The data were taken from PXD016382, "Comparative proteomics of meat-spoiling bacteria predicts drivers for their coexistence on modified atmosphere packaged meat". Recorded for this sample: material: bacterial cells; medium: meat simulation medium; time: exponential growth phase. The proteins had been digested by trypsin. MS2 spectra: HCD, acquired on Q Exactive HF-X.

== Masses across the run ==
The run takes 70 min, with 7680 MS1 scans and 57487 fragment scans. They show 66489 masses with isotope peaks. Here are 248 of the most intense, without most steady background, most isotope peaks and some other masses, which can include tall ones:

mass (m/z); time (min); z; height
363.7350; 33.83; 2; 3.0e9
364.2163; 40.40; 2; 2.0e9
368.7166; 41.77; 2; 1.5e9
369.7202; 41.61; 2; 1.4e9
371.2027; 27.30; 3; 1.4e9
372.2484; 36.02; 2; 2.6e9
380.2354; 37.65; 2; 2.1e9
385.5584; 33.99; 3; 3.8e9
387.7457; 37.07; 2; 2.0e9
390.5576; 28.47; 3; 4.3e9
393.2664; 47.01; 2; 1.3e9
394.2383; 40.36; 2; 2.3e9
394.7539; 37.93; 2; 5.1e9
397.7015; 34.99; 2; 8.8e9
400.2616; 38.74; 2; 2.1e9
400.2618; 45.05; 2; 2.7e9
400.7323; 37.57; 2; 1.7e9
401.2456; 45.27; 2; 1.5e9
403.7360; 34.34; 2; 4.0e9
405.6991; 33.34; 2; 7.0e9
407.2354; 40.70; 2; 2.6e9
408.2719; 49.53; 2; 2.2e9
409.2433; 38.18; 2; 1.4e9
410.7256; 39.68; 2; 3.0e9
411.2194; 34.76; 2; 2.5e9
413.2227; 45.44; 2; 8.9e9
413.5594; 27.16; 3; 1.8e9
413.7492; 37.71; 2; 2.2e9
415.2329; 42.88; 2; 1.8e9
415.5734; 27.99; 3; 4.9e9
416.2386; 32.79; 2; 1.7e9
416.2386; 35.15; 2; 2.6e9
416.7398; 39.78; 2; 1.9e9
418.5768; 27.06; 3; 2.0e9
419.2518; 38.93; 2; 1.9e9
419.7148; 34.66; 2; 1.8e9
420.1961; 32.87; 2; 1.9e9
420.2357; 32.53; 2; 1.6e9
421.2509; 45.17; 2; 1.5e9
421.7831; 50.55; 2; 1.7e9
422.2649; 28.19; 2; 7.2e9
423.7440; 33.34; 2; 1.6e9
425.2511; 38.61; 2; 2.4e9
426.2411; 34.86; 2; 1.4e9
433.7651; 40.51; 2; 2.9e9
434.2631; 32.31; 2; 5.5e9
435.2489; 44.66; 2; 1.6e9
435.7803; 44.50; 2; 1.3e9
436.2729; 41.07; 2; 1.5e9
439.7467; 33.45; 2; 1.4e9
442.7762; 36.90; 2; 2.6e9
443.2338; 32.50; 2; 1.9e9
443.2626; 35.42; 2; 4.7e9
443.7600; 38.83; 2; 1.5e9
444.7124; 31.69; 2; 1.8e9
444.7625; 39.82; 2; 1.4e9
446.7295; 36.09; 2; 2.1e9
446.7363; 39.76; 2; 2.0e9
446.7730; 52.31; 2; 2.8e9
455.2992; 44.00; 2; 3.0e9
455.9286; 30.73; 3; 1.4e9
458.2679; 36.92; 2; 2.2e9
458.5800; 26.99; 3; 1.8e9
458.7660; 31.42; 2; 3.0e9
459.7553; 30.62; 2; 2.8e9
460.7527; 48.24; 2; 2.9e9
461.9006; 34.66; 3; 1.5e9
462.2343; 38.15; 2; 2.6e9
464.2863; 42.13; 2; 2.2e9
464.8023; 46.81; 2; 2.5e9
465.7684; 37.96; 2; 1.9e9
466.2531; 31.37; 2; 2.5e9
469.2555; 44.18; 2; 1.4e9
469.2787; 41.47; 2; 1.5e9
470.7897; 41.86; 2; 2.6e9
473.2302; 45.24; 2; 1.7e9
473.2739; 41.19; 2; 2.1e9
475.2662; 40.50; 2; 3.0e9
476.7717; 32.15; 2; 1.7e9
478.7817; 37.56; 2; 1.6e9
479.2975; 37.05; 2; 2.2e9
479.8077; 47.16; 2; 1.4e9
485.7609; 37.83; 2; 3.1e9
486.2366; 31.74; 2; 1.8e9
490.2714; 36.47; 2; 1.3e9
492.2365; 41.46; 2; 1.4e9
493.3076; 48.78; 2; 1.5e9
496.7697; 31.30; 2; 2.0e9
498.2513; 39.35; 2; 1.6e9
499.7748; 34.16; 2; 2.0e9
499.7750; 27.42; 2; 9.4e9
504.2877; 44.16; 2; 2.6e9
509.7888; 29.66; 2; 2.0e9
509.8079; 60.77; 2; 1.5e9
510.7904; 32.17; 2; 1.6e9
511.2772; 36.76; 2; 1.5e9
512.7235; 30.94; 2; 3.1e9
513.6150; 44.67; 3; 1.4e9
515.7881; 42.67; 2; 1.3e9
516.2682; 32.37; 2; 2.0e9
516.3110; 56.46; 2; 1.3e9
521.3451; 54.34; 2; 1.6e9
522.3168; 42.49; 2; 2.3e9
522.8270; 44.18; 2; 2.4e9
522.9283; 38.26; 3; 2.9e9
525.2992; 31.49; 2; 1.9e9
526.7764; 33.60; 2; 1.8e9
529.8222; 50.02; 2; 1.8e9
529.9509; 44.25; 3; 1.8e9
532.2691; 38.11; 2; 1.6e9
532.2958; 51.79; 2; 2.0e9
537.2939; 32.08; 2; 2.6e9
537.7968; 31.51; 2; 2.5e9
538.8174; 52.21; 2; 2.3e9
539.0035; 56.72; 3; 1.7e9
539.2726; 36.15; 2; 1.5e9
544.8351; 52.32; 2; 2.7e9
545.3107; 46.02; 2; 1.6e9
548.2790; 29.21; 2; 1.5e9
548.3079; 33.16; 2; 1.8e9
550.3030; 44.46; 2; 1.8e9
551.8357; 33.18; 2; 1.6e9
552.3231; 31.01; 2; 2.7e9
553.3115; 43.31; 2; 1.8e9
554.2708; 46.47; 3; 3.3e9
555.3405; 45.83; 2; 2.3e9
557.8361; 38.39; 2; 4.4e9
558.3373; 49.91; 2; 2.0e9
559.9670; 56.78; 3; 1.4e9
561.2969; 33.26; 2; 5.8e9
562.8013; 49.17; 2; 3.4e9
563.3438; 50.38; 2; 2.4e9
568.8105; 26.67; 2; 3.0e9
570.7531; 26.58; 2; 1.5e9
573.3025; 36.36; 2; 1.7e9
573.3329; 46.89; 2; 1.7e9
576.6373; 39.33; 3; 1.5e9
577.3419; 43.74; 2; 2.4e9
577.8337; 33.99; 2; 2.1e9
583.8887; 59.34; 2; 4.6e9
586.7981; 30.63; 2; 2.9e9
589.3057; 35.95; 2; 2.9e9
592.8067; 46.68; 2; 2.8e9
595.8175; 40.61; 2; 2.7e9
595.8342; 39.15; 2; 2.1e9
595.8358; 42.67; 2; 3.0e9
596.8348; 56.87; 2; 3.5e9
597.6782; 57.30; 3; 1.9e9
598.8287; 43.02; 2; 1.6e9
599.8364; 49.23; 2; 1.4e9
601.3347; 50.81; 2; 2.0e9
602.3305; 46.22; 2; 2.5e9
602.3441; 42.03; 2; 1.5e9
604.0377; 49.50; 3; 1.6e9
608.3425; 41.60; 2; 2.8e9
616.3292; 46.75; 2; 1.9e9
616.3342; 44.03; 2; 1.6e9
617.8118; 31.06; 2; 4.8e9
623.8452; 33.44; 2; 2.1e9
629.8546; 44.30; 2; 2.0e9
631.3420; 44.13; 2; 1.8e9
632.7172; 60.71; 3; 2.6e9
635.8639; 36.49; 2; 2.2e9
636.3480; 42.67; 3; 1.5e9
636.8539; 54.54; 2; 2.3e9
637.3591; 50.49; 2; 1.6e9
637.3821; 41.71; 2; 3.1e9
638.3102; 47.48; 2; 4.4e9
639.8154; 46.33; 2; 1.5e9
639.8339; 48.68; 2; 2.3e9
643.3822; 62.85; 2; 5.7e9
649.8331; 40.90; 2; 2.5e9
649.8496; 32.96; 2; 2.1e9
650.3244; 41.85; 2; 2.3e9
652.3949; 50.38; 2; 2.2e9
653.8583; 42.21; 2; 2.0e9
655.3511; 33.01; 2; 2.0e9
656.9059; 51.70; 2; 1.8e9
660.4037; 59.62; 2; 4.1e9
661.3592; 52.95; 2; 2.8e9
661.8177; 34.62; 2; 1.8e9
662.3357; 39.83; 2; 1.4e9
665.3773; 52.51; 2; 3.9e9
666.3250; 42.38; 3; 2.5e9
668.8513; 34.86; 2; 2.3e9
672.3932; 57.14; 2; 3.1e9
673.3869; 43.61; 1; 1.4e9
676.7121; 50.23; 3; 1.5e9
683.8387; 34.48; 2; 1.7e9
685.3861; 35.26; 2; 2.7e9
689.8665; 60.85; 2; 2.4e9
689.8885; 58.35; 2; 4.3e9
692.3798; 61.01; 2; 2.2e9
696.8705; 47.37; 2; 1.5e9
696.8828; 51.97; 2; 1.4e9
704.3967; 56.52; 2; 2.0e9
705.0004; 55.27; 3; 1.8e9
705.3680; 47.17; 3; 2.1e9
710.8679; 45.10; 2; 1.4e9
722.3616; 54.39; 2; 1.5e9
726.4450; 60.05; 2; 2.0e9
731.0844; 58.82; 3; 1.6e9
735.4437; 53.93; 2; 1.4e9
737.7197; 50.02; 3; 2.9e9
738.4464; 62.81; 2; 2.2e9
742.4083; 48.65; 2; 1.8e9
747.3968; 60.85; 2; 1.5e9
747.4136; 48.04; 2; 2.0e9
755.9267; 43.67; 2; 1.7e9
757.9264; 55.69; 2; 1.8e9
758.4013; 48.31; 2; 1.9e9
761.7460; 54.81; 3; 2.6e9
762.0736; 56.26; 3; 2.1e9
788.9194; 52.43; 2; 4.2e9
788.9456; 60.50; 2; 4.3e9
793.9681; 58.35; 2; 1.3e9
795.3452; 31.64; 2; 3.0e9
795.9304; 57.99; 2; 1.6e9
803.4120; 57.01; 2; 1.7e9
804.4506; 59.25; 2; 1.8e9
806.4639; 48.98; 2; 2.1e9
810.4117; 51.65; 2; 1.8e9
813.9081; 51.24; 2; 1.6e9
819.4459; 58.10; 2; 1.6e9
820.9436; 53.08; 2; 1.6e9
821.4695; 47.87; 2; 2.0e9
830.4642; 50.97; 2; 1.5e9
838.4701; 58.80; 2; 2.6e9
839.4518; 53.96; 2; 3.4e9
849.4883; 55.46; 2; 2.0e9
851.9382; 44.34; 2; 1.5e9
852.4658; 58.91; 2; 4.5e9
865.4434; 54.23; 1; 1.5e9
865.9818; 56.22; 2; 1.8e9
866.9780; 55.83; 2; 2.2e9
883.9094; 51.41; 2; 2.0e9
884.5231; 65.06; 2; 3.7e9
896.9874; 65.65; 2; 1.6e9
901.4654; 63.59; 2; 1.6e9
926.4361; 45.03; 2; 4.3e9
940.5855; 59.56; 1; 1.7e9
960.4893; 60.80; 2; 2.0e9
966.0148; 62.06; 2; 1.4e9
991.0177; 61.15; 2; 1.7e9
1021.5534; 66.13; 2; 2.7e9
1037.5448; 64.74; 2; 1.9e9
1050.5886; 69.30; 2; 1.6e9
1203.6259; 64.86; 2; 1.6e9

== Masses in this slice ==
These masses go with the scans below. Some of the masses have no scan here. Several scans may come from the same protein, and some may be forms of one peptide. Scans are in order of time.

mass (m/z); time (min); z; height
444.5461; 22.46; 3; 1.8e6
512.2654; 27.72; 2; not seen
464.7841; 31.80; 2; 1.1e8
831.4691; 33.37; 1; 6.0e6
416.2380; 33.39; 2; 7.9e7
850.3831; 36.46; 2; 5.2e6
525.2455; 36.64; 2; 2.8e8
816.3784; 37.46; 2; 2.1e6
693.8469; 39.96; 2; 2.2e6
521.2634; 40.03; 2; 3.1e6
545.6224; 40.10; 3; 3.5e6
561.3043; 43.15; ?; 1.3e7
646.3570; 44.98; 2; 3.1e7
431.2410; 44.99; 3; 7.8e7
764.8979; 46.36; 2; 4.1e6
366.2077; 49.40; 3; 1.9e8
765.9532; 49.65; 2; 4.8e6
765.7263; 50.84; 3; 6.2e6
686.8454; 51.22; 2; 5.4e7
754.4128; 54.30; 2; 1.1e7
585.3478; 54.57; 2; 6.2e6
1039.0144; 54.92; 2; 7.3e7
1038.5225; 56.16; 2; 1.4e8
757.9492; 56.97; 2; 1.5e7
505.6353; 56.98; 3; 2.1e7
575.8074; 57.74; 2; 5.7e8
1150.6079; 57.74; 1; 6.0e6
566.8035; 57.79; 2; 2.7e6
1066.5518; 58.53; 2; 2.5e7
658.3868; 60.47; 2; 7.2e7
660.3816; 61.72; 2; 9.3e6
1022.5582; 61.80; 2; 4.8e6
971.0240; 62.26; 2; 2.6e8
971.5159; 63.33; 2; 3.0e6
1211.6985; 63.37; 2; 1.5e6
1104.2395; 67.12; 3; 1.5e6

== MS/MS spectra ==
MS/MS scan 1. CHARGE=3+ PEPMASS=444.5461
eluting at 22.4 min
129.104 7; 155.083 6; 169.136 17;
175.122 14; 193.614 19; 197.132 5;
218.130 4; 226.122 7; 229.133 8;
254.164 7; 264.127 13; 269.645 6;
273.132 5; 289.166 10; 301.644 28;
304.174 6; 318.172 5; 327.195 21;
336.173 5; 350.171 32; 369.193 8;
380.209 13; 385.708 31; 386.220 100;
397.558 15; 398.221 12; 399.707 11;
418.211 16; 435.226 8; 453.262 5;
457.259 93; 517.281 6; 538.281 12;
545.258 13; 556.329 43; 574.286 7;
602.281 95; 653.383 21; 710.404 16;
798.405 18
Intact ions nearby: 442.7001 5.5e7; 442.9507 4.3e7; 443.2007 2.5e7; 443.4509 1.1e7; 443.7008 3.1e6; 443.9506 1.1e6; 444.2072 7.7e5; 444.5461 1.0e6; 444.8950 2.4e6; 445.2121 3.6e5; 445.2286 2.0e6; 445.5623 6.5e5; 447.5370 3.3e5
Rank 1: EDDKPETVENR
How sure: 90%
From: Adenylate kinase (adk, A0A1D2KD15)
Fragment matches:
y1 175.122
y2 289.166
y3 418.211
y4 517.281

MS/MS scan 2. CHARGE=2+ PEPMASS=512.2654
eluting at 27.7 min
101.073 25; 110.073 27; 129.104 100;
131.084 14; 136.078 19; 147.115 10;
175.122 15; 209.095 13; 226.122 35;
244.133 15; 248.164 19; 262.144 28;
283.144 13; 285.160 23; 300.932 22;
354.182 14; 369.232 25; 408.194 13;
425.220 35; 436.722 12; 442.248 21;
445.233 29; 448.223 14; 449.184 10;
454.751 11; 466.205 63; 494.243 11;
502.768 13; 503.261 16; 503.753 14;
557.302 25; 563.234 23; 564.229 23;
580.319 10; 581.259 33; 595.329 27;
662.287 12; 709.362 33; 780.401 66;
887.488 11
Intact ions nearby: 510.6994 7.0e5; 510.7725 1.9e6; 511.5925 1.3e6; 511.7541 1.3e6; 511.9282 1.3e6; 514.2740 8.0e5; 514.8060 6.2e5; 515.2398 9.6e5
Rank 1: DKAEEIYR
How sure: 99%
From: Protein translocase subunit SecA (secA, A0A1D2LN33)
Fragment matches:
immonium Y 136.078
y1 175.122
b2-H2O 226.122
b2 244.133
y7^2+ 454.751
prec-H2O^2+ 503.261
prec-NH3^2+ 503.753
y4 580.319
y5 709.362
y6 780.401

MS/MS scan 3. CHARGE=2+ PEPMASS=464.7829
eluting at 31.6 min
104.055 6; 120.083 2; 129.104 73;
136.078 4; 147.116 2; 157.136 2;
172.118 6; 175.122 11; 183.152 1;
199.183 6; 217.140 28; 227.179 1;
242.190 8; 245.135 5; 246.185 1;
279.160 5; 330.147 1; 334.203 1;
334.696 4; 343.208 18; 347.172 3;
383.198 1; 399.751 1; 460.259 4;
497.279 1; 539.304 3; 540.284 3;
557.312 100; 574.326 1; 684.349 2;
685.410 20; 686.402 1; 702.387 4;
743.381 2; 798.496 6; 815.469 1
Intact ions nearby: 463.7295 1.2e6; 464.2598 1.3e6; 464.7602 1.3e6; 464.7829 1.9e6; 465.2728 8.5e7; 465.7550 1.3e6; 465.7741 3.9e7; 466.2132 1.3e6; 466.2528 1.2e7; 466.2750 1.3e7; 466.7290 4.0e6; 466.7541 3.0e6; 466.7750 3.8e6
Rank 1: IIQENIAK
How sure: 90%
From: 16S rRNA (Guanine(966)-N(2))-methyltransferase RsmD (rsmD, A0A1D2KPV4)
Fragment matches:
y1-H2O 129.104
y1 147.116
a2 199.183
b2 227.179
y5 574.326
y6 702.387
y7 815.469

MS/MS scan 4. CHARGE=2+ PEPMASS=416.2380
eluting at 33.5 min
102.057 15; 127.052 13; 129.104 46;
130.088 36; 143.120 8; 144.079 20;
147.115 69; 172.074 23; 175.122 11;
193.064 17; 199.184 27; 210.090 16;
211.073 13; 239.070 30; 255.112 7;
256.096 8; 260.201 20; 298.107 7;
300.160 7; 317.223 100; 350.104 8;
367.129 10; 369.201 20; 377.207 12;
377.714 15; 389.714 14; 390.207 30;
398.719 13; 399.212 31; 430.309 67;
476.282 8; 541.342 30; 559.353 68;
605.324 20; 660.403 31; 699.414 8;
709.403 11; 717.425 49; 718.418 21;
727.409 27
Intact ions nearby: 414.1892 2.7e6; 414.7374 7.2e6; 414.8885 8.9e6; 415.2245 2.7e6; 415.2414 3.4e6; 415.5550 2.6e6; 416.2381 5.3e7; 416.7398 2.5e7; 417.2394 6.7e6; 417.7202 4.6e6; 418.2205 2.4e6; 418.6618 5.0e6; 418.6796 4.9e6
Rank 1: NGTELGLK
How sure: 99%
From: Adenylate kinase (adk, A0A1D2KD15)
Fragment matches:
immonium E 102.057
y1-H2O 129.104
y1-NH3 130.088
a2 144.079
y1 147.115
b2 172.074
b3-H2O 255.112
b3-NH3 256.096
y2 260.201
int. ELG 300.160
y3 317.223
y4 430.309
y5-H2O 541.342
y5 559.353
y6 660.403
y7-H2O 699.414
y7 717.425

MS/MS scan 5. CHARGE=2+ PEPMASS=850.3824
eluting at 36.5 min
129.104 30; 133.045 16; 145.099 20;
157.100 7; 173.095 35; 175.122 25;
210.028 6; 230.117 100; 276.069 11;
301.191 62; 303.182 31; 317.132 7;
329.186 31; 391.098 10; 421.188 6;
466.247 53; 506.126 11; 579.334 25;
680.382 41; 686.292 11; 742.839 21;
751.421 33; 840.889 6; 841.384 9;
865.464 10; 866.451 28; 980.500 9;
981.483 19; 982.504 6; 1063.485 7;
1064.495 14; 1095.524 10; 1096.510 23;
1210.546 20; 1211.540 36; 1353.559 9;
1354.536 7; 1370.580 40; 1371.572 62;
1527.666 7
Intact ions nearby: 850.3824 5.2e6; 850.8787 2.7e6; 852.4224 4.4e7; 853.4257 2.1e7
Rank 1: TAGVC(cam)DDDN(deam)ATLYQR
How sure: 98%
From: Adenylate kinase (adk, A0A1D2KD15)
Fragment matches:
int. GV-CO 129.104
immonium C(cam) 133.045
a2 145.099
int. GV 157.100
b2 173.095
y1 175.122
b3 230.117
int. C(cam)D 276.069
a4 301.191
y2 303.182
int. GVC(cam) 317.132
b4 329.186
int. C(cam)DD 391.098
y3 466.247
int. C(cam)DDD 506.126
y4 579.334
y5 680.382
y11^2+ 686.292
y6 751.421
y7 866.451
y8 981.483
y9 1096.510
y10 1211.540
y11-H2O 1353.559
y11-NH3 1354.536
y11 1371.572
y13 1527.666

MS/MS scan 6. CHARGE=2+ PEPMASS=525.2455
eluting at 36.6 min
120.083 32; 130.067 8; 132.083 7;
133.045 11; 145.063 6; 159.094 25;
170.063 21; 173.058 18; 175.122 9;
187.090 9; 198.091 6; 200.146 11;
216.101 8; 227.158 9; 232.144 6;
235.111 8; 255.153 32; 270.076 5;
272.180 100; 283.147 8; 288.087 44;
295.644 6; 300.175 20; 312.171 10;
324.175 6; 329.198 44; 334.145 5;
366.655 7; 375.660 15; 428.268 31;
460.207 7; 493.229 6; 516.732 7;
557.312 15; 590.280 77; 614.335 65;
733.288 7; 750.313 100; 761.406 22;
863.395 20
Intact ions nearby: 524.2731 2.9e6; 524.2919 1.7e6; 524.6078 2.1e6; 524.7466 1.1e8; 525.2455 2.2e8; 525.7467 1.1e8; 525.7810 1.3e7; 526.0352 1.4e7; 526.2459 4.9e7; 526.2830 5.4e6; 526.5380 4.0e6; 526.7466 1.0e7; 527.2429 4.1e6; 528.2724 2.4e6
Rank 1: WIC(cam)PTC(cam)GR
How sure: 99%
From: Adenylate kinase (adk, A0A1D2KD15)
Fragment matches:
immonium C(cam) 133.045
immonium W 159.094
y1 175.122
y2 232.144
a2 272.180
y5^2+ 295.644
b2 300.175
y6-H2O^2+ 366.655
y6^2+ 375.660
b3 460.207
y4 493.229
prec-NH3^2+ 516.732
y5 590.280
y6-NH3 733.288
y6 750.313
y7 863.395

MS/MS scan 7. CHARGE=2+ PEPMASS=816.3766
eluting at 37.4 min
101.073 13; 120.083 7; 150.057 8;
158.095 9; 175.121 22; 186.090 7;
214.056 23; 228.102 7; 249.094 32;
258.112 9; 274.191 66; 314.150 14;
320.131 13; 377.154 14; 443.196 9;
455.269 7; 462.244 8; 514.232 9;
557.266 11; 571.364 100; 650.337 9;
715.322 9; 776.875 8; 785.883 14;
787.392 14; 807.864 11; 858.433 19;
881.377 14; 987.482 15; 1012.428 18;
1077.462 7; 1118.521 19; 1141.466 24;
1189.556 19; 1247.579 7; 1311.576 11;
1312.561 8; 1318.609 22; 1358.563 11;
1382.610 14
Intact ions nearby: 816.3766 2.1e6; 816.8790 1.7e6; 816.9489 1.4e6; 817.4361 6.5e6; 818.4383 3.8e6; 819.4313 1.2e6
Rank 1: NAQEAMEAHNFDVR
How sure: 99%
From: Protein translocase subunit SecA (secA, A0A1D2LN33)
Fragment matches:
immonium Q 101.073
immonium F 120.083
a2 158.095
y1 175.121
b2 186.090
int. QE 258.112
y2 274.191
b3 314.150
int. NFD 377.154
b4 443.196
b5 514.232
y5 650.337
y12-NH3^2+ 715.322
y6 787.392
prec-NH3^2+ 807.864
y7 858.433
y8 987.482
y9 1118.521
y10 1189.556
y11 1318.609
b12 1358.563

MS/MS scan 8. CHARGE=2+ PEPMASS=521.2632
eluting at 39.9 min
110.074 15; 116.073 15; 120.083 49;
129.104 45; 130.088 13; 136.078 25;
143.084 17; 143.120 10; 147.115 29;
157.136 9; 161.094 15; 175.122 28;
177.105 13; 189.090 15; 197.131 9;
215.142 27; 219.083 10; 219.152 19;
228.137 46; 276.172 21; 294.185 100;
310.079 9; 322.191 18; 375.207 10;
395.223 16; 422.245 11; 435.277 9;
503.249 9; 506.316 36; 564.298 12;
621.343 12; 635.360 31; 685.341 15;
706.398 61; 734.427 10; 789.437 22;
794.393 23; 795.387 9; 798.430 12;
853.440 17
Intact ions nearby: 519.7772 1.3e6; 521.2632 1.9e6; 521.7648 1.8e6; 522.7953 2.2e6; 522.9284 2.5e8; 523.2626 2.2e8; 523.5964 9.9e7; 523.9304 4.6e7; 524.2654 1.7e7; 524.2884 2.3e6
Rank 1: STM(ox)AEAIFR
How sure: 99%
From: protein-tyrosine-phosphatase (CNY62_08560, A0A291BZ00)
Fragment matches:
immonium F 120.083
a2 161.094
y1 175.122
b2 189.090
y2 322.191
y3 435.277
y4 506.316
y5 635.360
y6 706.398
y7-CH4SO 789.437
y7 853.440

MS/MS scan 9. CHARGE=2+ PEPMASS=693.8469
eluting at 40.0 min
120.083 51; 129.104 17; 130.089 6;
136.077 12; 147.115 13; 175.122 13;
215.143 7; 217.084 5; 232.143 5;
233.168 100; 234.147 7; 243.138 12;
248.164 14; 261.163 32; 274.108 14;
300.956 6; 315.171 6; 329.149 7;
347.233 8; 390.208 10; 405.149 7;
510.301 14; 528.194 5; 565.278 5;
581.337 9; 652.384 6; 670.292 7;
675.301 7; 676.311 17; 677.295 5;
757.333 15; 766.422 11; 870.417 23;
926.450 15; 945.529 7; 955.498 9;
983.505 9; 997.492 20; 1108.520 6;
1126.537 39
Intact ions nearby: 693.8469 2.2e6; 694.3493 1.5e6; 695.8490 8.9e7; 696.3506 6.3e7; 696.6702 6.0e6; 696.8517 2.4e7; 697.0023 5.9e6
Rank 1: FIEAC(cam)NAAYVTK
How sure: 90%
From: Protein translocase subunit SecA (secA, A0A1D2LN33)
Fragment matches:
immonium F 120.083
y1-H2O 129.104
y1-NH3 130.089
immonium Y 136.077
y1 147.115
int. IE-CO 215.143
a2 233.168
int. IE 243.138
y2 248.164
b2 261.163
y3 347.233
b3 390.208
y4 510.301
y5 581.337
y7 766.422
y8 926.450
y9 997.492
y10-H2O 1108.520
y10 1126.537

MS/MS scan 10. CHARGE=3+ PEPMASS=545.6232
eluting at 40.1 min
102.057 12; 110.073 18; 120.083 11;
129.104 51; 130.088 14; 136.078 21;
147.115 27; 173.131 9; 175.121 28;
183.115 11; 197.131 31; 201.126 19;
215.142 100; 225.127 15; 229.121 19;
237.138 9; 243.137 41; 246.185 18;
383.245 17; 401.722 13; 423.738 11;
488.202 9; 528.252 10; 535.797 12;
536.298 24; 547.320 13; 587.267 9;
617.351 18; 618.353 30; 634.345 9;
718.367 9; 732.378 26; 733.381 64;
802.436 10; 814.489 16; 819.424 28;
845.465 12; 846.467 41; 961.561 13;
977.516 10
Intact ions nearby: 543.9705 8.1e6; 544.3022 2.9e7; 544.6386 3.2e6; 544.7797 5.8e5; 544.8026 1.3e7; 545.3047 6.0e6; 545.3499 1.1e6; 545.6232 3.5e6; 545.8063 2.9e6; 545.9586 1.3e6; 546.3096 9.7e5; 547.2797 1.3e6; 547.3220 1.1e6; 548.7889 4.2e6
Rank 1: YKEGQPLTEDDLVK
How sure: 70%
Also possible: another sequence or form (prob. 30%)
From: Protein translocase subunit SecA (secA, A0A1D2LN33), if the peptide is right
Fragment matches:
y1-NH3 130.088
immonium Y 136.078
y1 147.115
y2 246.185
y6 718.367
y7 819.424

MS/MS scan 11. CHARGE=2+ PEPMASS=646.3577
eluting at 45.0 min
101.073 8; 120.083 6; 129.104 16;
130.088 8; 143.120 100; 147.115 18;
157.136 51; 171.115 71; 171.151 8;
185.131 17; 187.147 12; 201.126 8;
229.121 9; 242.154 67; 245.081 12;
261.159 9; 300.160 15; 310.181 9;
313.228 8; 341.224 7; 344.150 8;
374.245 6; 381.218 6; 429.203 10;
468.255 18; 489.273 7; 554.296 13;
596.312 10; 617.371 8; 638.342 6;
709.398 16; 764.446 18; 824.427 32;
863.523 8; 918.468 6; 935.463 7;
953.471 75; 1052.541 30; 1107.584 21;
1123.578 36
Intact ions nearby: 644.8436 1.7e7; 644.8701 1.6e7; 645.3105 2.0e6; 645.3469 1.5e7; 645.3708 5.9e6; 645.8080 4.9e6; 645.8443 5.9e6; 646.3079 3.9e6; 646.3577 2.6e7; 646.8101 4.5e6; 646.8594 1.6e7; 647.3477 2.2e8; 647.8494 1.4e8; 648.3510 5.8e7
Rank 1: AIDEVFKDINK
How sure: 99%
From: Adenylate kinase (adk, A0A1D2KD15)
Fragment matches:
immonium F 120.083
y1-H2O 129.104
y1-NH3 130.088
y1 147.115
a2 157.136
b2 185.131
y2 261.159
b3 300.160
int. DEV 344.150
y3 374.245
b4 429.203
y4 489.273
y9^2+ 554.296
y5 617.371
y6 764.446
b8 918.468
y9 1107.584
Likely co-fragmented peptide: GIAVEDLQSAYK/2 at m/z 647.35, with b2 171.115, b3 242.154, y2 310.181, b4 341.224, y3 381.218, y4 468.255, y5 596.312, y6 709.398, y7 824.427, y8 953.471, y9 1052.541, y10 1123.578

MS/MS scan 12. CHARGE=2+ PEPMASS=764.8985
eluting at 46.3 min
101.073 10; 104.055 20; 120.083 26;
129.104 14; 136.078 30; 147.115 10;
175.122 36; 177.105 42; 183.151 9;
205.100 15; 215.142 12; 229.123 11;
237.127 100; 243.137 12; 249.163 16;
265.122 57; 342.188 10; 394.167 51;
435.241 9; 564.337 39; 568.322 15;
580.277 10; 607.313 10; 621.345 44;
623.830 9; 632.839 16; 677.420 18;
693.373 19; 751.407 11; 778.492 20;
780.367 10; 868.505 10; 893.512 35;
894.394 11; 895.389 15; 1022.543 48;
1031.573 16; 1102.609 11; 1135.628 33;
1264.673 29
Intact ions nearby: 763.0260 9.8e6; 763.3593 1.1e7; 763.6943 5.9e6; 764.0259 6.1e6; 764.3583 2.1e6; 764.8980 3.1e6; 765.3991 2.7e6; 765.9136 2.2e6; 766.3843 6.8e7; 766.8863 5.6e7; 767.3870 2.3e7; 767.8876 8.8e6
Rank 1: TYELEDTIGGFKR
How sure: 90%
From: 16S rRNA (Guanine(966)-N(2))-methyltransferase RsmD (rsmD, A0A1D2KPV4)
Fragment matches:
immonium F 120.083
immonium Y 136.078
y1 175.122
int. GF-CO 177.105
int. GF 205.100
int. TI 215.142
a2 237.127
int. EL 243.137
b2 265.122
b3 394.167
y5 564.337
y10^2+ 568.322
y11-H2O^2+ 623.830
y11^2+ 632.839
y6 677.420
y9 1022.543
y10 1135.628
y11 1264.673

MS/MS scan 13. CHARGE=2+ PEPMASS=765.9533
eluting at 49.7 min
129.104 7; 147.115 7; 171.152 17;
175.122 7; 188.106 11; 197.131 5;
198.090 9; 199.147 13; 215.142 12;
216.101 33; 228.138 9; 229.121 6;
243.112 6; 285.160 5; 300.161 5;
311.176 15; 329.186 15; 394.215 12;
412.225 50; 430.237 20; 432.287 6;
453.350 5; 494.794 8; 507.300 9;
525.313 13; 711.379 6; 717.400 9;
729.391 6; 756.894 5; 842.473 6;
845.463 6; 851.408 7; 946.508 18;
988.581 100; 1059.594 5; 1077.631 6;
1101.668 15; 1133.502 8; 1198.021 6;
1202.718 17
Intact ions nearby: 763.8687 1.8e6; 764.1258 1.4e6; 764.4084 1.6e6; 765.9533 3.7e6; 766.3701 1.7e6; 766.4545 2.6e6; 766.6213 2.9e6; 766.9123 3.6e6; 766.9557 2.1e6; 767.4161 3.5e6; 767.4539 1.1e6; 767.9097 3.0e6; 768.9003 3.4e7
Rank 1: NTLTLPASTTVTAIK
How sure: 90%
From: alpha-L-fucosidase (CNY62_08040, A0A1D2KUP1)
Fragment matches:
y1-H2O 129.104
y1 147.115
a2 188.106
int. TL-H2O 197.131
b2-H2O 198.090
int. TL 215.142
b2 216.101
b3-H2O 311.176
b3 329.186
b4-H2O 412.225
b4 430.237
y4 432.287
y10^2+ 494.794
b5-H2O 525.313
y10 988.581
y11 1101.668
y12 1202.718

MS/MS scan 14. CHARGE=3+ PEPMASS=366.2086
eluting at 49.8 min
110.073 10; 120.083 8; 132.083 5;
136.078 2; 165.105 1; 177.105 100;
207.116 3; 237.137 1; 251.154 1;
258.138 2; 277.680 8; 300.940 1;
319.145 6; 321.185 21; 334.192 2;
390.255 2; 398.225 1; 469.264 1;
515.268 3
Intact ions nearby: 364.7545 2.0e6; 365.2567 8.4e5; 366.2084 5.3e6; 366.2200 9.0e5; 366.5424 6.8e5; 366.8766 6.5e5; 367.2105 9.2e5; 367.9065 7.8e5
Rank 1: ALHFLPVHY
How sure: 45%
Also possible: another sequence or form (prob. 55%)
From: Lactate utilization protein C (CNY62_08475, A0A291BZ09), if the peptide is right
Fragment matches:
immonium H 110.073
immonium F 120.083
immonium Y 136.078
y4^2+ 258.138
y2 319.145
b4 469.264
y4 515.268

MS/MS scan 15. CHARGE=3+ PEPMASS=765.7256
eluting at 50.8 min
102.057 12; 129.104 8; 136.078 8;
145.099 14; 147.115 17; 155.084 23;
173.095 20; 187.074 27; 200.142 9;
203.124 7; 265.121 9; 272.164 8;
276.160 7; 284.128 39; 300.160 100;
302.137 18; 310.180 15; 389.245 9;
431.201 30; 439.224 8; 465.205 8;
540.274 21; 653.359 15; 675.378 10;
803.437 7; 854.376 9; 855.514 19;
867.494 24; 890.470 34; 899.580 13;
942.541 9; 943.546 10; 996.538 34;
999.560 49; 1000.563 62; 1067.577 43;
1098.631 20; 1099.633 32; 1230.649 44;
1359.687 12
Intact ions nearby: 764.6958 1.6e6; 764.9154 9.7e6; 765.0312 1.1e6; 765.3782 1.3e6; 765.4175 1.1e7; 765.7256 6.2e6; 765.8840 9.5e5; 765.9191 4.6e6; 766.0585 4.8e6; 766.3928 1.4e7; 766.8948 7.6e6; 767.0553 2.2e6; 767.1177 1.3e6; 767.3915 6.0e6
Rank 1: EDVPHFEPLNNLSQTQLADK
How sure: 90%
From: Lactate utilization protein C (CNY62_08475, A0A291BZ09)
Fragment matches:
a1 102.057
y1-H2O 129.104
y1 147.115
y6 675.378
y7 803.437
b7 854.376
y8 890.470
Likely co-fragmented peptide: ATEYAETLLTEYK/2 at m/z 766.39, with b2 173.095, b3 302.137, y2 310.180, y3 439.224, b4 465.205, y4 540.274, y5 653.359, y7 867.494, y8 996.538, y9 1067.577, y10 1230.649, y11 1359.687

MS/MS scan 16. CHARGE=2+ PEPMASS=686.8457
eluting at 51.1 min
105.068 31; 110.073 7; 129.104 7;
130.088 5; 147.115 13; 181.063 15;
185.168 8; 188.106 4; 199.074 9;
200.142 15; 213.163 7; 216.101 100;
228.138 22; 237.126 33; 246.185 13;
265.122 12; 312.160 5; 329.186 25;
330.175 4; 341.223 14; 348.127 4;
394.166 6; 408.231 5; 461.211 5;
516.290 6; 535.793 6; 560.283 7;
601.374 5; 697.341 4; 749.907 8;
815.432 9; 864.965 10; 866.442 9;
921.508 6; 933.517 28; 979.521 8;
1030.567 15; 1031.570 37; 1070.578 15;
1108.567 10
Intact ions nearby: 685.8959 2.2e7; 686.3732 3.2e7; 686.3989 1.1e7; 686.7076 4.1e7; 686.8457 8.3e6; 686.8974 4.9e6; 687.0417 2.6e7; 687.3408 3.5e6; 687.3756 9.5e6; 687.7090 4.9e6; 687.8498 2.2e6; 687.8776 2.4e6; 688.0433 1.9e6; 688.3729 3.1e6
Against scan 12, the neutral mass is about 156.11 Da lighter. Recurring here: that scan's b2 and b3. Shifted by that mass: that scan's y5 to 408.231 (y4 here), y9 to 866.442 (y8 here), y10 to 979.521 (y9 here), y11 to 1108.567 (y10 here).
Rank 1: TYELEDTIGGFK
How sure: 90%
From: 16S rRNA (Guanine(966)-N(2))-methyltransferase RsmD (rsmD, A0A1D2KPV4)
Fragment matches:
y1-H2O 129.104
y1-NH3 130.088
y1 147.115
a2 237.126
b2 265.122
b3 394.166
y4 408.231
y8 866.442
y9 979.521
y10 1108.567

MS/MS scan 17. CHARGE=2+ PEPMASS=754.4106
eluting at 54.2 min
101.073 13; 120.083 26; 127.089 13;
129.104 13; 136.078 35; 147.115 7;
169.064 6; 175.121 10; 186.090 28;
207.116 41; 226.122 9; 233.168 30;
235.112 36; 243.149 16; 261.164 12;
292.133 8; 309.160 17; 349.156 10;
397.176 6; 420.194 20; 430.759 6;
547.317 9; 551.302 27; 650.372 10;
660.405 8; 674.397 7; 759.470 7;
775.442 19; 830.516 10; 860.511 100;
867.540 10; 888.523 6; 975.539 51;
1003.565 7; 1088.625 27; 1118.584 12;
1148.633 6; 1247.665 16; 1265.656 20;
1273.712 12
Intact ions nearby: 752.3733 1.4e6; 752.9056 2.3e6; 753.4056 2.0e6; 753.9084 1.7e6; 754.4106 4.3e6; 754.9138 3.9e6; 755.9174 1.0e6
Rank 1: AYGQIDPLVTFQR
How sure: 99%
From: Protein translocase subunit SecA (secA, A0A1D2LN33)
Fragment matches:
immonium Q 101.073
immonium F 120.083
immonium Y 136.078
y1 175.121
int. GQ 186.090
a2 207.116
b2 235.112
b3 292.133
int. YGQ 349.156
b4 420.194
y7^2+ 430.759
y4 551.302
y5 650.372
y7 860.511
y8 975.539
y9 1088.625
y11 1273.712

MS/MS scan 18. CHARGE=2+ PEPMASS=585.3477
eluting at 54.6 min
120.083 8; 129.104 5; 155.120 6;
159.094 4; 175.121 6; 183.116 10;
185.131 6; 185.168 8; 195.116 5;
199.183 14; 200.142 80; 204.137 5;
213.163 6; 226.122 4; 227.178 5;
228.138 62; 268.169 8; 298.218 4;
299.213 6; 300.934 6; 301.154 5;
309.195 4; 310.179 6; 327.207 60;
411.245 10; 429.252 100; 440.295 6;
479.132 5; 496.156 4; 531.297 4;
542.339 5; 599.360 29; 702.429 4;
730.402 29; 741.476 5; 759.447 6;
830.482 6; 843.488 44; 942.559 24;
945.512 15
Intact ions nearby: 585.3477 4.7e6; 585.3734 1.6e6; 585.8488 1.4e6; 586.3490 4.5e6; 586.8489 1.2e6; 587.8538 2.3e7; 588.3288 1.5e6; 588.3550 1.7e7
Rank 1: NLVLMGLPGAGK
How sure: 99%
From: Adenylate kinase (adk, A0A1D2KD15)
Fragment matches:
y1-H2O 129.104
int. LV-CO 185.168
a2 200.142
y2 204.137
int. LV 213.163
int. PGA 226.122
b2 228.138
int. GLP 268.169
a3 299.213
b3-H2O 309.195
b3-NH3 310.179
b3 327.207
y5 429.252
b4 440.295
y6 542.339
y7 599.360
y8 730.402
y9 843.488
y10 942.559

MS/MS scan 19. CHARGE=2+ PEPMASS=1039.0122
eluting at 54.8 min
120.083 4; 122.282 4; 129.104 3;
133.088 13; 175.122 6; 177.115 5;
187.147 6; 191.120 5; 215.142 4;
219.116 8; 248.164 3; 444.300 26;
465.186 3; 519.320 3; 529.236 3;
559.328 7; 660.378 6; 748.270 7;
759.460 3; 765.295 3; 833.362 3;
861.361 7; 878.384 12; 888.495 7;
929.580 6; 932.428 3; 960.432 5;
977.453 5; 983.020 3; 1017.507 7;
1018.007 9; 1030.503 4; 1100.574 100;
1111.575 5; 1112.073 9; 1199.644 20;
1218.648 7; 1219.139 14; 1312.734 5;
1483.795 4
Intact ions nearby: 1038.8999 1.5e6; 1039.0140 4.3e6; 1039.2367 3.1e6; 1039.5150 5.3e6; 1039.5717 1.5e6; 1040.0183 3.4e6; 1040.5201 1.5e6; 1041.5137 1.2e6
Rank 1: AFMDEGNLVPDEVTN(deam)GIVR
How sure: 99%
From: Adenylate kinase (adk, A0A1D2KD15)
Fragment matches:
immonium F 120.083
y1 175.122
a2 191.120
b2 219.116
y4 444.300
b4 465.186
y5 559.328
y6 660.378
b7-NH3 748.270
b7 765.295
b8-NH3 861.361
b8 878.384
y8 888.495
b9-NH3 960.432
b9 977.453
prec-NH3^2+ 1030.503
y10 1100.574
y11 1199.644
y12 1312.734
y14 1483.795

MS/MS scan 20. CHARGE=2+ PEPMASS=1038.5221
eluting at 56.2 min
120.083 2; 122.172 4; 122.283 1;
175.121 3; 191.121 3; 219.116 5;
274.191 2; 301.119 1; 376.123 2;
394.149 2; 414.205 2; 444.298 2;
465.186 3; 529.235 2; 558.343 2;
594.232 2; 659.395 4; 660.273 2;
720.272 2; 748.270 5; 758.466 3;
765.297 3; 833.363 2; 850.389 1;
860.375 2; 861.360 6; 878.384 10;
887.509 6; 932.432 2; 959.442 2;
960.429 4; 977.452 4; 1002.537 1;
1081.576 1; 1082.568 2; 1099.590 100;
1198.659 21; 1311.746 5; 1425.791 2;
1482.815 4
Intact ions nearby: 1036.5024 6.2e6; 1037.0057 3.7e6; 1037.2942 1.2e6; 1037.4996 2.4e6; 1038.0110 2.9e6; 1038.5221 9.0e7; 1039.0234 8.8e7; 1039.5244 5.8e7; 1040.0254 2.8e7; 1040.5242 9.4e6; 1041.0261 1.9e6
Against scan 19, the neutral mass is about 0.98 Da lighter. Shared peaks include that scan's b2, b4, b7, b8, b9, y1 and y4. Moved by the same mass: that scan's y5 to 558.343, y6 to 659.395, y8 to 887.509, y10 to 1099.590, y11 to 1198.659.
Rank 1: AFMDEGNLVPDEVTNGIVR
How sure: 99%
From: Adenylate kinase (adk, A0A1D2KD15)
Fragment matches:
immonium F 120.083
y1 175.121
a2 191.121
b2 219.116
y2 274.191
int. EGN 301.119
int. MDE 376.123
int. FMD 394.149
int. EGNL 414.205
y4 444.298
b4 465.186
y5 558.343
b5 594.232
y6 659.395
b7-NH3 748.270
y7 758.466
b7 765.297
a8 850.389
b8-H2O 860.375
b8-NH3 861.360
b8 878.384
y8 887.509
b9-H2O 959.442
b9-NH3 960.429
b9 977.452
y9 1002.537
y10-H2O 1081.576
y10-NH3 1082.568
y10 1099.590
y11 1198.659
y12 1311.746
y13 1425.791
y14 1482.815

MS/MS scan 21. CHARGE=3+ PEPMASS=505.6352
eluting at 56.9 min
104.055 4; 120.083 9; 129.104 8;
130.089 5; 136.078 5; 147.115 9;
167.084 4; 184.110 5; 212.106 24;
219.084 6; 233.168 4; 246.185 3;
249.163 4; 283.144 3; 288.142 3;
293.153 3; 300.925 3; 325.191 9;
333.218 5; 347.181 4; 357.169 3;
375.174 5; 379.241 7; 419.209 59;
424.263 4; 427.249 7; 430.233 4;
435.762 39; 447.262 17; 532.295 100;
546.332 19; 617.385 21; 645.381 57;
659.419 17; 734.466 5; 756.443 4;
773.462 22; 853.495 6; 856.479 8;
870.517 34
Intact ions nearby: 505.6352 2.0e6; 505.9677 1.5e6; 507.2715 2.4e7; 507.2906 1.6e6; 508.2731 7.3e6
Rank 1: RFDLIPNLVNSVK
How sure: 99%
From: LemA family protein (lemA, A0A1D2KQS5)
Fragment matches:
immonium F 120.083
y1-H2O 129.104
y1-NH3 130.089
y1 147.115
int. PN-CO 184.110
int. PN 212.106
y2 246.185
int. IPN 325.191
y3 333.218
b3 419.209
int. PNLV 424.263
y8-NH3^2+ 427.249
y4-NH3 430.233
y8^2+ 435.762
y4 447.262
b4 532.295
y5 546.332
a5 617.385
b5 645.381
y6 659.419
y7-NH3 756.443
y7 773.462
y8-NH3 853.495
b7 856.479
y8 870.517

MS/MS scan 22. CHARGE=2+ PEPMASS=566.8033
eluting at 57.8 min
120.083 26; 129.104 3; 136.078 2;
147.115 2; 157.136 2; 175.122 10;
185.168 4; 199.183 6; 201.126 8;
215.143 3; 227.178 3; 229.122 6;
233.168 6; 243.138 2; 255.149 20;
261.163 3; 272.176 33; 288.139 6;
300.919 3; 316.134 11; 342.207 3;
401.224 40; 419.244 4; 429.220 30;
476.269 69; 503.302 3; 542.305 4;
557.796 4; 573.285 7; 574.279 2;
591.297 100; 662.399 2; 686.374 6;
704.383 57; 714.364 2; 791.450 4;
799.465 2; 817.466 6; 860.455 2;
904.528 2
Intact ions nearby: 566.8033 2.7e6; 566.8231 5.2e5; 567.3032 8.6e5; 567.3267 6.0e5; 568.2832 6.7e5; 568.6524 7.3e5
Rank 1: (pyro)-EGFLLDGFPR
How sure: 75%
Also possible: another sequence or form (prob. 25%)
From: Adenylate kinase (adk, A0A1D2KD15), if the peptide is right
Fragment matches:
immonium F 120.083
y1 175.122
int. LL-CO 199.183
int. LD-CO 201.126
int. LL 227.178
int. LD 229.122
int. FL-CO 233.168
y2-NH3 255.149
int. FL 261.163
y2 272.176
a3 288.139
b3 316.134
int. LLD 342.207
a4 401.224
y3 419.244
b4 429.220
y4 476.269
b5 542.305
prec-H2O^2+ 557.796
y5-H2O 573.285
y5 591.297
y6-H2O 686.374
y6 704.383
y7-H2O 799.465
y7 817.466

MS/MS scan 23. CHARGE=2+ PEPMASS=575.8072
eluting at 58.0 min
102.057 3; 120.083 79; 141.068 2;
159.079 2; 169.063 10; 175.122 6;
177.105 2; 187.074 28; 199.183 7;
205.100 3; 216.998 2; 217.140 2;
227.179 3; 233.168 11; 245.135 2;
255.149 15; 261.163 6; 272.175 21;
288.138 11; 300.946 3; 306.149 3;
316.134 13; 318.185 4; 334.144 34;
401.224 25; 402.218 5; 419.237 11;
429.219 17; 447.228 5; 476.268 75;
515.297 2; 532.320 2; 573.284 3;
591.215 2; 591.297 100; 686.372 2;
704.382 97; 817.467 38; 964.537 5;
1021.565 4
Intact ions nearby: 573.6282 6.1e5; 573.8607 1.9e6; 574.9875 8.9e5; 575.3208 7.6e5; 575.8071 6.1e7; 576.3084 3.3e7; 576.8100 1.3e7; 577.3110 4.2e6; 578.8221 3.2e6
Rank 1: EGFLLDGFPR
How sure: 99%
From: Adenylate kinase (adk, A0A1D2KD15)
Fragment matches:
a1 102.057
immonium F 120.083
a2 159.079
b2-H2O 169.063
y1 175.122
int. GF-CO 177.105
b2 187.074
int. LL-CO 199.183
int. GF 205.100
int. LL 227.179
int. FL-CO 233.168
y2-NH3 255.149
int. FL 261.163
y2 272.175
a3 306.149
b3-H2O 316.134
int. GFL 318.185
b3 334.144
y3-NH3 402.218
a4 419.237
b4-H2O 429.219
b4 447.228
y4 476.268
y5-H2O 573.284
y5 591.297
y6-H2O 686.372
y6 704.382
y7 817.467
y8 964.537
y9 1021.565

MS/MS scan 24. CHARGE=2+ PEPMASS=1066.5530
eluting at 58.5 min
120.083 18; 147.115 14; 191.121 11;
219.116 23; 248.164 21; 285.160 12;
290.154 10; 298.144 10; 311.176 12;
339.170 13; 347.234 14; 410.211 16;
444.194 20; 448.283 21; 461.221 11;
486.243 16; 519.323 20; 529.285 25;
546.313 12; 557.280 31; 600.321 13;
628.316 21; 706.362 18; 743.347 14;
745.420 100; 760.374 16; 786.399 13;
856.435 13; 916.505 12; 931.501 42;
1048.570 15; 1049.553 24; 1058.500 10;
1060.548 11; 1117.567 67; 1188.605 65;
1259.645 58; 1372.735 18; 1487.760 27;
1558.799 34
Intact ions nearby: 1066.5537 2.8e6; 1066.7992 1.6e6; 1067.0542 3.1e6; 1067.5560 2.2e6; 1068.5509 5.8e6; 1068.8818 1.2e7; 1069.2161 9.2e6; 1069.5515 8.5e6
Rank 1: FAANGLADLAAGEWPEATVTK
How sure: 99%
From: Lactate utilization protein C (CNY62_08475, A0A291BZ09)
Fragment matches:
immonium F 120.083
y1 147.115
a2 191.121
b2 219.116
y2 248.164
int. NGL 285.160
b3 290.154
int. PEA 298.144
y3 347.234
b5-NH3 444.194
y4 448.283
b5 461.221
y5 519.323
b6-NH3 557.280
b7-NH3 628.316
b8-NH3 743.347
y7 745.420
b8 760.374
b9-NH3 856.435
y8 931.501
y9 1060.548
y10 1117.567
y11 1188.605
y12 1259.645
y13 1372.735
y14 1487.760
y15 1558.799

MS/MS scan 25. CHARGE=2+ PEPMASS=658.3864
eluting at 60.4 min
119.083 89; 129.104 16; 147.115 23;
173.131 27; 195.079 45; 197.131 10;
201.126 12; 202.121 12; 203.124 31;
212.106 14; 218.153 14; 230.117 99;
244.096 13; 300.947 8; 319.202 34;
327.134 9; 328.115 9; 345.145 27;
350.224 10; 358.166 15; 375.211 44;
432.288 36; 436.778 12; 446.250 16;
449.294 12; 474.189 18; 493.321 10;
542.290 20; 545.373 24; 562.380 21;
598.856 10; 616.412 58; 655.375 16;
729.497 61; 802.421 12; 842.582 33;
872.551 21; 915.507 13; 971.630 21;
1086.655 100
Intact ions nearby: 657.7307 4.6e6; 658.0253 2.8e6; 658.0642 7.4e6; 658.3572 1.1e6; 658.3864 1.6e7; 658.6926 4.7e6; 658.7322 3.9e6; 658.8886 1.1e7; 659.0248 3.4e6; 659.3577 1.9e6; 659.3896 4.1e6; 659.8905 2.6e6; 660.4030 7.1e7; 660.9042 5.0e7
Rank 1: TQDELLAILTAK
How sure: 99%
From: Lactate utilization protein C (CNY62_08475, A0A291BZ09)
Fragment matches:
y1-H2O 129.104
y1 147.115
y2-NH3 201.126
a2 202.121
b2-H2O 212.106
y2 218.153
b2 230.117
int. QD 244.096
y3 319.202
b3-H2O 327.134
b3-NH3 328.115
b3 345.145
int. DEL 358.166
y4 432.288
b4 474.189
y5 545.373
y11-H2O^2+ 598.856
y6 616.412
y7 729.497
y8 842.582
y9 971.630
y10 1086.655

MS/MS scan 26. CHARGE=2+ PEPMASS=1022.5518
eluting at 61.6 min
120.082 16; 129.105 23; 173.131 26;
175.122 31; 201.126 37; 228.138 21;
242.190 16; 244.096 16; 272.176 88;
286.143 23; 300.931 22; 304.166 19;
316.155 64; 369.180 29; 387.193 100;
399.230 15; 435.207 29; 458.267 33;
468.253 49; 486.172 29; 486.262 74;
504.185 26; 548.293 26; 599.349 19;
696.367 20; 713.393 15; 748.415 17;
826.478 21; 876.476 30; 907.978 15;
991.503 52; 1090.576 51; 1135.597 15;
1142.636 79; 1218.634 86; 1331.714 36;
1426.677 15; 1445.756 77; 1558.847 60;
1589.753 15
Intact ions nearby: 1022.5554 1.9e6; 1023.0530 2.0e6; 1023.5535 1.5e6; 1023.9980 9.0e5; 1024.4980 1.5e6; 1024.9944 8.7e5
Rank 1: SLDAVINIQVDQSLLMER
How sure: 99%
From: Adenylate kinase (adk, A0A1D2KD15)
Fragment matches:
a2 173.131
y1 175.122
b2 201.126
int. IN 228.138
int. DQ 244.096
int. DAV 286.143
y2 304.166
b3 316.155
b4-H2O 369.180
b4 387.193
int. LDAV 399.230
y3 435.207
a5 458.267
b5-H2O 468.253
b5 486.262
y4 548.293
b6 599.349
b7-NH3 696.367
b7 713.393
y6 748.415
b8 826.478
y7 876.476
y8 991.503
y9 1090.576
y10 1218.634
y11 1331.714
y12 1445.756
y13 1558.847

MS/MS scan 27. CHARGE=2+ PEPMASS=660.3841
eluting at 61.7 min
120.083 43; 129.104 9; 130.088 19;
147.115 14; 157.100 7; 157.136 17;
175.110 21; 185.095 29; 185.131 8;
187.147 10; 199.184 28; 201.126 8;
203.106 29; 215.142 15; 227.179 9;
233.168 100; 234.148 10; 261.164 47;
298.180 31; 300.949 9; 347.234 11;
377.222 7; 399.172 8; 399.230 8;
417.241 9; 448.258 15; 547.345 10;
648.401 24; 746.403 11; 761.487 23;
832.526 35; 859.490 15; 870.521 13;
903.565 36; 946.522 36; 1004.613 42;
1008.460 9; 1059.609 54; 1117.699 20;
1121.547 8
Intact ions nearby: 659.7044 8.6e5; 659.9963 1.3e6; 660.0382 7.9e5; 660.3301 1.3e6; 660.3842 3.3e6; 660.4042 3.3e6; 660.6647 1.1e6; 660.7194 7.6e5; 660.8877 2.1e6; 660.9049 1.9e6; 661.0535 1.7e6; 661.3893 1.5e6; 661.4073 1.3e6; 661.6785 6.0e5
Rank 1: FILSLEDELLK
How sure: 99%
From: Protein translocase subunit SecA (secA, A0A1D2LN33)
Fragment matches:
immonium F 120.083
y1-H2O 129.104
y1-NH3 130.088
y1 147.115
a2 233.168
b2 261.164
y6 746.403
y7 859.490
y8 946.522
y9 1059.609
Likely co-fragmented peptide: TTLTAAITTVLSK/2 at m/z 660.40, with b2 203.106, y2 234.148, y3 347.234, b4 417.241, y6 648.401, y7 761.487, y8 832.526, y9 903.565, y10 1004.613, y11 1117.699

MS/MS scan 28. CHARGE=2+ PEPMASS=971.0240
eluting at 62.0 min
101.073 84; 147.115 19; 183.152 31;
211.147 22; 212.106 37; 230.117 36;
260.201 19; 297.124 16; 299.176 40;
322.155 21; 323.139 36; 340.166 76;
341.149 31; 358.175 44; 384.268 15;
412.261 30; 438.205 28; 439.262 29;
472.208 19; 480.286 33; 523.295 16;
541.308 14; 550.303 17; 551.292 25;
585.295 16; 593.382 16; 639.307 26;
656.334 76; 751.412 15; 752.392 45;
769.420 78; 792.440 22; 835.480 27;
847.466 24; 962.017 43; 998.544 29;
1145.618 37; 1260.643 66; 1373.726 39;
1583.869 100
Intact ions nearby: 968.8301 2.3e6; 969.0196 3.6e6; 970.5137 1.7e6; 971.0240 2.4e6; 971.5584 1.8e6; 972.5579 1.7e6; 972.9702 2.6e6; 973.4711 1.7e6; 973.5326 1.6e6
Rank 1: QTQPLLDFYNQLGYLK
How sure: 99%
From: Adenylate kinase (adk, A0A1D2KD15)
Fragment matches:
a1 101.073
y1 147.115
int. PL-CO 183.152
int. PL 211.147
b2-H2O 212.106
b2 230.117
y2 260.201
int. QLG 299.176
b3-H2O 340.166
b3-NH3 341.149
b3 358.175
b4-NH3 438.205
int. PLLD 439.262
y4 480.286
b5-H2O 550.303
b5-NH3 551.292
y13^2+ 792.440
y7 835.480
y14-H2O^2+ 847.466
prec-H2O^2+ 962.017
y8 998.544
y9 1145.618
y10 1260.643
y11 1373.726
y13 1583.869

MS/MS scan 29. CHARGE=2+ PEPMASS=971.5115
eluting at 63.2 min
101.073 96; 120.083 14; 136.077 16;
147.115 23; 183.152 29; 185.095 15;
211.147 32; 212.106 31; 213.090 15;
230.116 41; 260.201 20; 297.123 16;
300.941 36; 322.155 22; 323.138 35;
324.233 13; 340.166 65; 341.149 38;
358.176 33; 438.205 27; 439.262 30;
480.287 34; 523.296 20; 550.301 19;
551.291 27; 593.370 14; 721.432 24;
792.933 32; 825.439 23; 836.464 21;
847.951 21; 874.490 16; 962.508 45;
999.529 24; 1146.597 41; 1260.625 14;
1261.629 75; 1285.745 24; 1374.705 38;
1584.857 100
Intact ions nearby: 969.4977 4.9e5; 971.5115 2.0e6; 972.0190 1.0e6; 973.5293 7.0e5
Against scan 28, this peptide measures about 0.97 Da heavier. Shared peaks include that scan's b2, b3, y1, y2 and y4. Shifted by that mass: scan 28's y7 to 836.464, y8 to 999.529, y9 to 1146.597, y10 to 1261.629, y11 to 1374.705.
Rank 1: QTQPLLDFYN(deam)QLGYLK
How sure: 98%
From: Adenylate kinase (adk, A0A1D2KD15)
Fragment matches:
a1 101.073
immonium F 120.083
immonium Y 136.077
y1 147.115
int. PL-CO 183.152
int. PL 211.147
b2-H2O 212.106
b2-NH3 213.090
b2 230.116
y2 260.201
int. PLL 324.233
b3-H2O 340.166
b3-NH3 341.149
b3 358.176
b4-NH3 438.205
int. PLLD 439.262
y4 480.287
b5-H2O 550.301
b5-NH3 551.291
y5 593.370
y6 721.432
y13^2+ 792.933
y7 836.464
y14-H2O^2+ 847.951
prec-H2O^2+ 962.508
y8 999.529
y9 1146.597
y10 1261.629
y11 1374.705
y13 1584.857

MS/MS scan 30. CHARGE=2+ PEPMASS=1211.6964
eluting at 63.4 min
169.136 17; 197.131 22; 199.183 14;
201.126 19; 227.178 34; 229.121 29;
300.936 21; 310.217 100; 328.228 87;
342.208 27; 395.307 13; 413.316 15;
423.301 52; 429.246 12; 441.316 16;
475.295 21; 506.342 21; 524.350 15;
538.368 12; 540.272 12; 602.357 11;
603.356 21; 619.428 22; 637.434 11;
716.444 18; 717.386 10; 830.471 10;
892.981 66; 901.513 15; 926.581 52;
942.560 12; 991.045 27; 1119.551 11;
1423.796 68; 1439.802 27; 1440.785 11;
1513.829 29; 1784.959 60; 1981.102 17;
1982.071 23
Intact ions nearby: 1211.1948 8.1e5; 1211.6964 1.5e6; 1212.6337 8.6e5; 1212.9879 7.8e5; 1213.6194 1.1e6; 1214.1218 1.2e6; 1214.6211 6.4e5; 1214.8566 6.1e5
Rank 1: ILTLPVPSSPAETTLALDINEVK as its M+1 isotope
How sure: 90%
From: Protein translocase subunit SecA (secA, A0A1D2LN33)
Fragment matches:
int. PV-CO 169.136
int. PV 197.131
a2 199.183
int. LD-CO 201.126
b2 227.178
int. LD 229.121
b3-H2O 310.217
b3 328.228
int. LDI 342.208
a4 413.316
b4-H2O 423.301
b4 441.316
b5 538.368
y5 602.357
y5 13C 603.356
b6-H2O 619.428
b6 637.434
y6 717.386
y7 830.471
y17^2+ 892.981
y8 901.513
y19^2+ 991.045
y14 1513.829
y17 1784.959

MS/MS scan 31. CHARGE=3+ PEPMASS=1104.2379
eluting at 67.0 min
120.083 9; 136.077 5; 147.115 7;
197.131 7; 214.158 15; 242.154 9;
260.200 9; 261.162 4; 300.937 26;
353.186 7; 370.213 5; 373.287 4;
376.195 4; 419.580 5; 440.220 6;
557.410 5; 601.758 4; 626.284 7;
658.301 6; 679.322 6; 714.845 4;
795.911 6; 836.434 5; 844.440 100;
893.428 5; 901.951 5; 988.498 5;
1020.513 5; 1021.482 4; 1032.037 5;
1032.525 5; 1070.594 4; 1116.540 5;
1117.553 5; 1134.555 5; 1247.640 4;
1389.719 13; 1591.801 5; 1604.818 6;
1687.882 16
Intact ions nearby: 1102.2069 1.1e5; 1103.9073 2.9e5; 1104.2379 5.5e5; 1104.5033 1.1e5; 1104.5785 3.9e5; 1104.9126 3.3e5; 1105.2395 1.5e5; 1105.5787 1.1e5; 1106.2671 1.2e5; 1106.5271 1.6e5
Rank 1: QLGASGESYQLIFLDPPYNFHEMDALLIK as its M+1 isotope
How sure: 90%
From: 16S rRNA (Guanine(966)-N(2))-methyltransferase RsmD (rsmD, A0A1D2KPV4)
Fragment matches:
immonium F 120.083
immonium Y 136.077
y1 147.115
a2 214.158
b2 242.154
y2 260.200
int. IF 261.162
b4-NH3 353.186
b4 370.213
y3 373.287
int. FLD 376.195
b5-NH3 440.220
y5 557.410
b7-NH3 626.284
y13^2+ 795.911
y14^2+ 844.440
y15-NH3^2+ 893.428
y15^2+ 901.951
b10 1021.482
y17^2+ 1032.037
b11-H2O 1116.540
b11-H2O 13C 1117.553
b11 1134.555
b12 1247.640
y23-H2O^2+ 1389.719
b15-H2O 1604.818
y14 1687.882

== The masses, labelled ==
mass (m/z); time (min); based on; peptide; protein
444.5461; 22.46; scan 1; EDDKPETVENR; adk
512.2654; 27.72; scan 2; DKAEEIYR; secA
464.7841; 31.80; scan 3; IIQENIAK; rsmD
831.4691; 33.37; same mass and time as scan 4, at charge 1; NGTELGLK; adk
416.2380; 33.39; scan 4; NGTELGLK; adk
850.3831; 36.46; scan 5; TAGVC(cam)DDDN(deam)ATLYQR; adk
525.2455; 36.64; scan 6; WIC(cam)PTC(cam)GR; adk
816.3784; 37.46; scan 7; NAQEAMEAHNFDVR; secA
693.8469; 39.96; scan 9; FIEAC(cam)NAAYVTK; secA
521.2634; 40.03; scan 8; STM(ox)AEAIFR; protein-tyrosine-phosphatase (A0A291BZ00)
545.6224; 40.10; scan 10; YKEGQPLTEDDLVK (uncertain); secA, if the peptide is right
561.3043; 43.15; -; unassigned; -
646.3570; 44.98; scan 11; AIDEVFKDINK; adk
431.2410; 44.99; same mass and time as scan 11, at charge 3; AIDEVFKDINK; adk
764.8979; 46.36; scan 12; TYELEDTIGGFKR; rsmD
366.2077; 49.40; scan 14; ALHFLPVHY (only a guess); Lactate utilization protein C (A0A291BZ09), if the peptide is right
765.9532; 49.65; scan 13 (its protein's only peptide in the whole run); NTLTLPASTTVTAIK; alpha-L-fucosidase (A0A1D2KUP1) (rests on one peptide)
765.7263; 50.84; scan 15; EDVPHFEPLNNLSQTQLADK; Lactate utilization protein C (A0A291BZ09)
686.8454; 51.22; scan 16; TYELEDTIGGFK; rsmD
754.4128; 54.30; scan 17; AYGQIDPLVTFQR; secA
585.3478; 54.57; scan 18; NLVLMGLPGAGK; adk
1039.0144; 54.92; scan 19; AFMDEGNLVPDEVTN(deam)GIVR; adk
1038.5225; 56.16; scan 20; AFMDEGNLVPDEVTNGIVR; adk
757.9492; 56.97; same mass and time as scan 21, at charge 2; RFDLIPNLVNSVK; lemA
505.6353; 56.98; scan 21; RFDLIPNLVNSVK; lemA
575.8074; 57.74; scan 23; EGFLLDGFPR; adk
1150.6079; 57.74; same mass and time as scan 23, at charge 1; EGFLLDGFPR; adk
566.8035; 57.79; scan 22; (pyro)-EGFLLDGFPR (uncertain); adk, if the peptide is right
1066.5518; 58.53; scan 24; FAANGLADLAAGEWPEATVTK; Lactate utilization protein C (A0A291BZ09)
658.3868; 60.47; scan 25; TQDELLAILTAK; Lactate utilization protein C (A0A291BZ09)
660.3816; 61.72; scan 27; FILSLEDELLK; secA
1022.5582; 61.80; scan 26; SLDAVINIQVDQSLLMER; adk
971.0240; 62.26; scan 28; QTQPLLDFYNQLGYLK; adk
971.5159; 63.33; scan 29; QTQPLLDFYN(deam)QLGYLK; adk
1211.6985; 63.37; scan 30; ILTLPVPSSPAETTLALDINEVK as its M+1 isotope; secA
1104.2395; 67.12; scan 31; QLGASGESYQLIFLDPPYNFHEMDALLIK as its M+1 isotope; rsmD

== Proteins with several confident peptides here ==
- Scans 1, 4, 5, 6, 11, 18, 19, 20, 23, 26, 28 and 29: 10 peptides of Adenylate kinase (adk, A0A1D2KD15). These scans cover residues 2-13, 41-48, 51-69, 79-88, 106-123, 128-135, 146-171, 178-193 and 200-210 of its 214 residues. Scan 22 may belong here too.
- Scans 2, 7, 9, 17, 27 and 30: 6 peptides of Protein translocase subunit SecA (secA, A0A1D2LN33). These scans cover residues 396-403, 531-541, 574-587, 724-736 and 745-779 of its 806 residues. Scan 10 may belong here too.
- Scans 3, 12, 16 and 31: 4 peptides of 16S rRNA (Guanine(966)-N(2))-methyltransferase RsmD (rsmD, A0A1D2KPV4). These scans cover residues 79-86, 106-134 and 154-166 of its 184 residues.
- Scans 15, 24 and 25: 3 peptides of Lactate utilization protein C (CNY62_08475, A0A291BZ09). These scans cover residues 28-59 and 99-119 of its 240 residues. Scan 14 may belong here too.